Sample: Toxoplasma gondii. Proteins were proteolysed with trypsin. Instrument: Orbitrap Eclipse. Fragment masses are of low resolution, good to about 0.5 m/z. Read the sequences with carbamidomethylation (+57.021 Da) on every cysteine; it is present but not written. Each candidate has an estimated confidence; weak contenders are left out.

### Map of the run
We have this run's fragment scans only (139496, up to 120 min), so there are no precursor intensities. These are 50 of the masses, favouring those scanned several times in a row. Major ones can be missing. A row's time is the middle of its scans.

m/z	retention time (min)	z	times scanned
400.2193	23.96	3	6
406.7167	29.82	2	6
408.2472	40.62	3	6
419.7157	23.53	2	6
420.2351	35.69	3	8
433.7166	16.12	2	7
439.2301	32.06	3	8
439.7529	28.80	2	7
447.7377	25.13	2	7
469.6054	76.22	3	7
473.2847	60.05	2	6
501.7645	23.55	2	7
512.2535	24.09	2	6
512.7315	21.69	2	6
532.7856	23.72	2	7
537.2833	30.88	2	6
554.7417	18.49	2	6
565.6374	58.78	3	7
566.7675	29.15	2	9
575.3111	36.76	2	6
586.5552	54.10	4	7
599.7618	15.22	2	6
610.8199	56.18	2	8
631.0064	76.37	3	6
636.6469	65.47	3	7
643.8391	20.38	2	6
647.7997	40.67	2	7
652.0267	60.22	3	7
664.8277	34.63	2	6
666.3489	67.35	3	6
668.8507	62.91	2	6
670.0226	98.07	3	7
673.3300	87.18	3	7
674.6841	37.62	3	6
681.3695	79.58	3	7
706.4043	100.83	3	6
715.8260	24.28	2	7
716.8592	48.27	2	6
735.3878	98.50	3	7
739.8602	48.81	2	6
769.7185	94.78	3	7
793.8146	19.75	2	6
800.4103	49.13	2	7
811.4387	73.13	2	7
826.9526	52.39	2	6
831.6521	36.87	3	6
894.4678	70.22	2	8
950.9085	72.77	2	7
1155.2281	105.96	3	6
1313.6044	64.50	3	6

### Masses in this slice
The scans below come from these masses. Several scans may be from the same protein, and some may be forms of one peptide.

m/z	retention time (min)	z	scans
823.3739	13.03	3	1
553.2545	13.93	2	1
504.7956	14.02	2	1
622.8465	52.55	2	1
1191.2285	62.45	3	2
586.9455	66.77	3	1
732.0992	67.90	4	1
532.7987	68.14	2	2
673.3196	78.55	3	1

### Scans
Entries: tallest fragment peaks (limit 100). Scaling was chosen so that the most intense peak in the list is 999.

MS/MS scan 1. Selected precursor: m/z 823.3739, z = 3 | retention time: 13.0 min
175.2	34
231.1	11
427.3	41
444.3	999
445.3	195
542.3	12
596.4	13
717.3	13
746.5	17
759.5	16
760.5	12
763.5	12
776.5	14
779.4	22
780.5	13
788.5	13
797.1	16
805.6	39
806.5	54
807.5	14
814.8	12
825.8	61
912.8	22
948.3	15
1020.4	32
Assignments: 444.3 y4-18, 445.3 y4-18 M+1, 175.2 y1, 1020.4 y21^2, 912.8 y18^2
Peptide: TEAQGSAGSSPTQGHASHSVEETGR
Estimated probability: 0.75

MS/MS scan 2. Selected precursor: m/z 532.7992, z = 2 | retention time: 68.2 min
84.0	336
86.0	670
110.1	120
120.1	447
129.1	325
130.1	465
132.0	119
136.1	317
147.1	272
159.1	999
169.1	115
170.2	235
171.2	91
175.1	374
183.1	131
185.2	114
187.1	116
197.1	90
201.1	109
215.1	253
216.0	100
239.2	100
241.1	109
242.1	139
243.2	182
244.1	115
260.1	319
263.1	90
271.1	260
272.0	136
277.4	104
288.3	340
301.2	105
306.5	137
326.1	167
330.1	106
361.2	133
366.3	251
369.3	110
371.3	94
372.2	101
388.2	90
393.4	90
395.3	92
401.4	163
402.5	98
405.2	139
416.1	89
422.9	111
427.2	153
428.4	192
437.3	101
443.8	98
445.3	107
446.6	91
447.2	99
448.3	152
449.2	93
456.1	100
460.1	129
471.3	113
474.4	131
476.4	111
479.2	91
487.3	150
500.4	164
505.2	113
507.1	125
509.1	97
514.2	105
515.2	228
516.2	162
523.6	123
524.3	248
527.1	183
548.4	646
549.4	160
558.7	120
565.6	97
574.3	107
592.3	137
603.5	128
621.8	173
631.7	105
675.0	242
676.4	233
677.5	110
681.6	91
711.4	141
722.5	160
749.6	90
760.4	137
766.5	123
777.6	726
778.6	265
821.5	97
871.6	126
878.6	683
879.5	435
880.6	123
Assignments: 777.6 y6, 878.6 y7, 86.0 imm(L/I), 548.4 y4, 120.1 imm(F), 879.5 y7 M+1, 175.1 y1, 288.3 y2 or b2, 260.1 a2, 778.6 y6 M+1, 676.4 y5, 401.4 y3, 549.4 y4 M+1, 760.4 b6-17 or y6-17, 361.2 a3, 677.5 y5 M+1, 371.3 b3-18
Peptide: WTTQFLIR
Estimated probability: 0.99

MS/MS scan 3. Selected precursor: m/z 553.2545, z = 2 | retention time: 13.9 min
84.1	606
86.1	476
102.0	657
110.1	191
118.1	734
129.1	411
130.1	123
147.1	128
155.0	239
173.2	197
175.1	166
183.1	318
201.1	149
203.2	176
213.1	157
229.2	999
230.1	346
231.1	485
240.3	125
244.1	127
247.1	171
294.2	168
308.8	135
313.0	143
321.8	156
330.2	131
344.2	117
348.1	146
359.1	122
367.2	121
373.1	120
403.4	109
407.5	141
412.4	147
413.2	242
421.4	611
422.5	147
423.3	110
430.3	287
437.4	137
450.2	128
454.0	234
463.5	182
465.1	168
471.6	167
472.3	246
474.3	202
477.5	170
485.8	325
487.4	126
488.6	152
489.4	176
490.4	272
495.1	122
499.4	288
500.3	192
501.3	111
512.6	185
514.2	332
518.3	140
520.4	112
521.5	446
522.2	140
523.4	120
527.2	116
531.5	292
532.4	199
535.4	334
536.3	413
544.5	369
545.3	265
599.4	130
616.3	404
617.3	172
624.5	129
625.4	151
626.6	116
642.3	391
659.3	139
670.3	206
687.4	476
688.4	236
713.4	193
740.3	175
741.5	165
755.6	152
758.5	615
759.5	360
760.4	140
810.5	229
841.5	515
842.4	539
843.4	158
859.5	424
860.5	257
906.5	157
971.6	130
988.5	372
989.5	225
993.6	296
Assignments: 118.1 y1, 758.5 b7, 842.4 b8-17, 687.4 b6, 859.5 b8, 616.3 b5, 988.5 b9, 544.5 p-18^2, 759.5 b7 M+1, 490.4 y5, 860.5 b8 M+1, 472.3 y5-18, 688.4 b6 M+1, 989.5 b9 M+1, 670.3 b6-17, 617.3 b5 M+1, 247.1 y2, 843.4 b8-17 M+1, 348.1 y3, 330.2 y3-18, 487.4 b4, 240.3 b2-18
Peptide: KEDNEAATEV
Estimated probability: 0.90

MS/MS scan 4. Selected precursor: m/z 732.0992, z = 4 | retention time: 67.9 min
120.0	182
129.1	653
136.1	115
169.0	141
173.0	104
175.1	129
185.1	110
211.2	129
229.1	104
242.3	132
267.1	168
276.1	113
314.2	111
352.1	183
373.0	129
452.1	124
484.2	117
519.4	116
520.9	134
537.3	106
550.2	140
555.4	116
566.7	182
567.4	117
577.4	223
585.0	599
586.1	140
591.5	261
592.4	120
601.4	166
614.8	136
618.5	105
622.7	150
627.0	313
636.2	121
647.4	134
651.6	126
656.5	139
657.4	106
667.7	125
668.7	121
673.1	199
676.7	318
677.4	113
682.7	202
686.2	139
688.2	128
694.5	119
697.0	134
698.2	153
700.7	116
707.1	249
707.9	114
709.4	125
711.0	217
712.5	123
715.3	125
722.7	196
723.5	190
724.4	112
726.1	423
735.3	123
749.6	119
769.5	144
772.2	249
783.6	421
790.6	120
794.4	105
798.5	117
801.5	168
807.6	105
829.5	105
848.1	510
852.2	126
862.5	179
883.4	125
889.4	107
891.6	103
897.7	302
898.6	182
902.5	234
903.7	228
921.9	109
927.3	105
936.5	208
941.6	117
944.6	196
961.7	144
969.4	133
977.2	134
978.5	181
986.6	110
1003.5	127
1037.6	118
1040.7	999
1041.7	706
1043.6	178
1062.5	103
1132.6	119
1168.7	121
Assignments: 848.1 y15^2, 726.1 y13^2, 783.6 y14^2, 676.7 y12^2, 627.0 y11^2, 897.7 y16^2, 1043.6 y18^2, 175.1 y1, 1003.5 b8, 1132.6 b9, 136.1 imm(Y)
Peptide: VKQEEPEYEVEDVVAYTEDDRGVAR
Estimated probability: 0.99

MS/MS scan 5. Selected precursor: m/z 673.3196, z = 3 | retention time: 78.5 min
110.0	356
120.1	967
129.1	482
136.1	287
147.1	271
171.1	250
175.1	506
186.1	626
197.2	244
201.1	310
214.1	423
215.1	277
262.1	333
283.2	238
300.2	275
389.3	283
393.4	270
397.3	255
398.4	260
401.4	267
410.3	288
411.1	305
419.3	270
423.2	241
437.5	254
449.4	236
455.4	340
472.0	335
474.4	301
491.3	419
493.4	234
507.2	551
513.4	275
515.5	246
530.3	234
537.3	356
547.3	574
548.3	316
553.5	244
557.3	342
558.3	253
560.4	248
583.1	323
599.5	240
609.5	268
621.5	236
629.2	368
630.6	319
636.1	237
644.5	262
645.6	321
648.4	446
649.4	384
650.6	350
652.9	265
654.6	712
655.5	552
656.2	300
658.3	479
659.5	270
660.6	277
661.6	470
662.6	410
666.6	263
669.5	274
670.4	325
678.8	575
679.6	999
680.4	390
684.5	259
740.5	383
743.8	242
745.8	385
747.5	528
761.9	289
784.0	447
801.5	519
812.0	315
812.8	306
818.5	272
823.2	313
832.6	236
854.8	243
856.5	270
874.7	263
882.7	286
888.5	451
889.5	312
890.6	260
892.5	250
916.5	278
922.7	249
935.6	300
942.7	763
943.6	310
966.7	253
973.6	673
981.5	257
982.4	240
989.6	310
Assignments: 120.1 imm(F), 654.6 y5, 507.2 y4, 801.5 y6, 175.1 y1 or b2, 888.5 y7, 110.0 imm(H), 889.5 y7 M+1, 989.6 y8, 147.1 a2, 393.4 y3, 609.5 b11^2, 401.4 y6^2, 644.5 y16^3, 922.7 y15^2 or b16^2, 515.5 b9^2, 197.2 y3^2
Peptide: SSM[Oxidation]EILHNTTSFFNAFR
Estimated probability: 0.70

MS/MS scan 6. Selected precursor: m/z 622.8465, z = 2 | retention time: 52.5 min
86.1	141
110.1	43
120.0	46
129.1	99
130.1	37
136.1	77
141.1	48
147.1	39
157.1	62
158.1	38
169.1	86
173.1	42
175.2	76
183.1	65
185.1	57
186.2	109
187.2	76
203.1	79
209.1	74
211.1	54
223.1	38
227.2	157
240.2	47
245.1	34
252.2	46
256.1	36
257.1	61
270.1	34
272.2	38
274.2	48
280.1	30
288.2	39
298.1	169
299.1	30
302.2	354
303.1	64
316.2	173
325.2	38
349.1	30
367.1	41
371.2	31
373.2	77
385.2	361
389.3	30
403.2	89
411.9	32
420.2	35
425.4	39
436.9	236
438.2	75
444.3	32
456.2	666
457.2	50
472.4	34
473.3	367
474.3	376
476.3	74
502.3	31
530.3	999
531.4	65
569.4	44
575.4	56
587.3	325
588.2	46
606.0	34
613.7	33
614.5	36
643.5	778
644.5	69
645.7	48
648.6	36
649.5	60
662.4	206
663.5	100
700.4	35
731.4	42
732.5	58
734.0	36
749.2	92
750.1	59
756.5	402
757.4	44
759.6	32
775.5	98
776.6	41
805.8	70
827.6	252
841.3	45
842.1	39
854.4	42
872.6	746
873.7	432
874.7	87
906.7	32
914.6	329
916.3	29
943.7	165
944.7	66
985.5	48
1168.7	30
Assignments: 872.6 y8, 873.7 y8 M+1, 302.2 b3, 436.9 y8^2, 662.4 y6, 943.7 y9, 86.1 imm(L/I), 663.5 y6 M+1, 775.5 y7, 203.1 b2, 373.2 b4, 476.3 y4, 944.7 y9 M+1, 157.1 y1-18, 185.1 b2-18, 575.4 y5, 274.2 a3, 776.6 y7 M+1, 288.2 y2, 389.3 y3
Peptide: SDVAPLSVSTIR
Estimated probability: 0.99

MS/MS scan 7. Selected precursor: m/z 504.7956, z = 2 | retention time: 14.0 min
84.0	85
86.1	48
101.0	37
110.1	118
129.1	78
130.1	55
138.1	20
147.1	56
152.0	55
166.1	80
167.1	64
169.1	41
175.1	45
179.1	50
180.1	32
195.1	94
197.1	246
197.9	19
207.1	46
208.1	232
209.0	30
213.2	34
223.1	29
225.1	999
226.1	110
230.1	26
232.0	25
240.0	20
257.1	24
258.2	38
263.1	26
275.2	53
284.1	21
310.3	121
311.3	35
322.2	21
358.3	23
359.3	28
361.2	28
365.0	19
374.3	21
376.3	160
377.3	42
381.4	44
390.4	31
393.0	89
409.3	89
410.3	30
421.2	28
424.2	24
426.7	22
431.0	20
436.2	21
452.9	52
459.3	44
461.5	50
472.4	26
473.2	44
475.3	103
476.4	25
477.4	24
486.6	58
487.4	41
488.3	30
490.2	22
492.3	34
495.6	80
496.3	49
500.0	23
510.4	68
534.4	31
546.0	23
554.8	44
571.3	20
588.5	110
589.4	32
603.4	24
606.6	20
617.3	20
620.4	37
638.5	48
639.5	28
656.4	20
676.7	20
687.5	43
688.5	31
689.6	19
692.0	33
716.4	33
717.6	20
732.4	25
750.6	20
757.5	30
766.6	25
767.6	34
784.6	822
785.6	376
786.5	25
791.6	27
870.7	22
Assignments: 225.1 b2, 784.6 y7, 785.6 y7 M+1, 197.1 a2, 208.1 b2-17, 376.3 y3, 110.1 imm(H), 588.5 y5, 475.3 y4, 393.0 y7^2, 129.1 y1-18, 275.2 y2, 86.1 imm(L/I), 207.1 b2-18, 687.5 y6, 377.3 y3 M+1, 258.2 y2-17, 716.4 b7-18, 589.4 y5 M+1, 534.4 b5, 421.2 b4, 359.3 y3-17, 476.4 y4 M+1, 766.6 y7-18, 358.3 y3-18, 322.2 b3, 717.6 b7-18 M+1
Peptide: SHPVLVTQK
Estimated probability: 0.99

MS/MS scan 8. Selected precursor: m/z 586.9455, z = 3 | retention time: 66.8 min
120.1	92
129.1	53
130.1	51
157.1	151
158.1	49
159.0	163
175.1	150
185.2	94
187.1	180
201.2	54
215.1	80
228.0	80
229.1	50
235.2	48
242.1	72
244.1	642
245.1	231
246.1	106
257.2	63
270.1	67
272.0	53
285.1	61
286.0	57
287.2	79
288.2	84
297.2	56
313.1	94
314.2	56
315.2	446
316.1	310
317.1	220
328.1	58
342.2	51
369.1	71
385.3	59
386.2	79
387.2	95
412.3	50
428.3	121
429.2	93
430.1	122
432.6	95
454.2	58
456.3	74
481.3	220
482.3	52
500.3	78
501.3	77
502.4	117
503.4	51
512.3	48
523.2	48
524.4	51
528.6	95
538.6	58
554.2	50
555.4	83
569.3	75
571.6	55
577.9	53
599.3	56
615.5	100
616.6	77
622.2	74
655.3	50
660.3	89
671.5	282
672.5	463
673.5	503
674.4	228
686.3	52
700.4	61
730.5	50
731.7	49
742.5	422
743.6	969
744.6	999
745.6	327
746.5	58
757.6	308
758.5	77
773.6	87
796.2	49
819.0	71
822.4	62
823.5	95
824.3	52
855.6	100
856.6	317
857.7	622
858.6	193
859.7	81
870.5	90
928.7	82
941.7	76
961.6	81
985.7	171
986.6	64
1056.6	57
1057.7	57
Assignments: 856.6 b9, 985.7 b10, 175.1 y1, 773.6 y7, 555.4 b12-18^2, 986.6 b10 M+1, 257.2 b3, 1056.6 b11
Peptide: NAAGPQETSEAADNARR selected as M+1
Estimated probability: 0.60

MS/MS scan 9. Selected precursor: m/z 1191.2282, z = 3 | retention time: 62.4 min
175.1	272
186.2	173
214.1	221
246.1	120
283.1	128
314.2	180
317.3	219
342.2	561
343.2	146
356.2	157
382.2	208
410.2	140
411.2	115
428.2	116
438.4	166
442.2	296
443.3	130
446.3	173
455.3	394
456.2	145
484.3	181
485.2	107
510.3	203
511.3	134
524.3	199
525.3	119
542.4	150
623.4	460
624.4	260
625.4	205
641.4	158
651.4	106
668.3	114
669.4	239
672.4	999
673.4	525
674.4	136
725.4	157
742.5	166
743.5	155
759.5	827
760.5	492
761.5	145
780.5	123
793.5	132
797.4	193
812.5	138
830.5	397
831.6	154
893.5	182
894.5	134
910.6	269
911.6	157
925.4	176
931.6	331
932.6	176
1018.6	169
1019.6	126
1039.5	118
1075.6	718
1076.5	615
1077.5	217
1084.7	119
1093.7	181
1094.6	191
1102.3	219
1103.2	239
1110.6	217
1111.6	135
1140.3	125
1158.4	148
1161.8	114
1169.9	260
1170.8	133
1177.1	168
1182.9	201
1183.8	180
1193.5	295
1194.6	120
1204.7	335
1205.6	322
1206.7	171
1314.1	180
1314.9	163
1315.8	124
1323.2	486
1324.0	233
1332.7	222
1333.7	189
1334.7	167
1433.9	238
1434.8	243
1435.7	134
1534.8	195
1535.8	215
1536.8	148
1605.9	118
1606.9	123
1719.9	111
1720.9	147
Assignments: 672.4 y6, 759.5 y7, 1075.6 y11, 1076.5 y11 M+1, 342.2 b3, 673.4 y6 M+1, 760.5 y7 M+1, 623.4 b6-18, 830.5 y8, 455.3 b4, 1204.7 y12, 931.6 y9, 1205.6 y12 M+1, 175.1 y1, 910.6 b9-18, 1434.8 y14 M+1, 1433.9 y14, 1332.7 y13, 214.1 b2, 1102.3 y21^2, 317.3 y3, 1535.8 y15 M+1, 1534.8 y15, 1333.7 y13 M+1, 314.2 a3, 932.6 y9 M+1, 186.2 a2, 446.3 y4, 1018.6 y10, 438.4 b4-17, 742.5 b7, 641.4 b6, 911.6 b9-18 M+1, 831.6 y8 M+1, 542.4 b5, 456.2 b4 M+1, 812.5 b8-17 or y8-18, 1606.9 y16 M+1, 246.1 y2, 1605.9 y16, 1719.9 y17
Peptide: NVQLSVTSVPTDQPEEQNATTQEGSTASPEEAAR
Estimated probability: 0.99

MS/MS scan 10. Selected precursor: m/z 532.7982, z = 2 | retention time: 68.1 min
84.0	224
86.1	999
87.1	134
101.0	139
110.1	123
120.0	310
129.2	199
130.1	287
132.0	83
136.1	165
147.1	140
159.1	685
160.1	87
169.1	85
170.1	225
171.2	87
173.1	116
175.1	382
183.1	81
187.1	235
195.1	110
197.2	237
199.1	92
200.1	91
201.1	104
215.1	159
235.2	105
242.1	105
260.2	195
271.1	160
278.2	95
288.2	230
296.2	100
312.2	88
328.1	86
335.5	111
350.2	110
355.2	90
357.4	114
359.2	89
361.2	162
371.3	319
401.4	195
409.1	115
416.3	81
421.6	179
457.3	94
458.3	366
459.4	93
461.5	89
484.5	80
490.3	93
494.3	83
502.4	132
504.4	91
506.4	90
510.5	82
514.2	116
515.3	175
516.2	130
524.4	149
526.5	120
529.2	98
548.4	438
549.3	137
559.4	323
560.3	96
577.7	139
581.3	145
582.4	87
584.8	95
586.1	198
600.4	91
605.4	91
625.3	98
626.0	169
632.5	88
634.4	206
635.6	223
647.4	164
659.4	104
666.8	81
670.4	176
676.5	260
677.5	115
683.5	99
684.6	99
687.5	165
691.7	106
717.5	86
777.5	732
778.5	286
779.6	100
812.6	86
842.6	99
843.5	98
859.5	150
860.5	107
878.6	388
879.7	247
Same precursor as scan 2 and at about the same time. Recurring here: scan 2's y1, y3, y4, y5, y6 and y7.
Assignments: 86.1 imm(L/I), 777.5 y6, 548.4 y4, 878.6 y7, 175.1 y1, 371.3 b3-18, 120.0 imm(F), 778.5 y6 M+1, 676.5 y5, 879.7 y7 M+1, 288.2 b2 or y2, 260.2 a2, 401.4 y3, 361.2 a3, 549.3 y4 M+1, 677.5 y5 M+1
Peptide: WTTQFLIR
Estimated probability: 0.99

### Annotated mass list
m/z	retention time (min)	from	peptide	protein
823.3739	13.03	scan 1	TEAQGSAGSSPTQGHASHSVEETGR (uncertain)	ROP10, if the peptide is right
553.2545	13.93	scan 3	KEDNEAATEV	Transmembrane protein (A0A125YYF0)
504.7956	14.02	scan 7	SHPVLVTQK	Transmembrane protein (A0A125YYF0)
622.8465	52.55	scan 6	SDVAPLSVSTIR	ROP10
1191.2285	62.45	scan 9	NVQLSVTSVPTDQPEEQNATTQEGSTASPEEAAR	ROP10
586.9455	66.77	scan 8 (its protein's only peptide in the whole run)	NAAGPQETSEAADNARR selected as M+1 (uncertain)	'chromo' (CHRromatin Organization MOdifier) domain-containing protein (S8GIF1), if the peptide is right (rests on one peptide)
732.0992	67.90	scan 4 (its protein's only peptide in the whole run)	VKQEEPEYEVEDVVAYTEDDRGVAR	'chromo' (CHRromatin Organization MOdifier) domain-containing protein (S8GIF1) (rests on one peptide)
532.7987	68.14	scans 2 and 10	WTTQFLIR	ROP10
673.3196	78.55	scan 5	SSM[Oxidation]EILHNTTSFFNAFR (uncertain)	ROP10, if the peptide is right

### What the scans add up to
- Scans 2, 6, 9 and 10: 3 peptides of Rhoptry protein ROP10 (ROP10, A0A125YX58). These scans cover residues 318-329, 475-482 and 536-569 of its 586 residues. Scans 1 and 5 may belong here too.
- Scans 3 and 7: 2 peptides of Transmembrane protein (TGME49_309990, A0A125YYF0). These scans cover residues 47-55 and 181-190 of its 190 residues.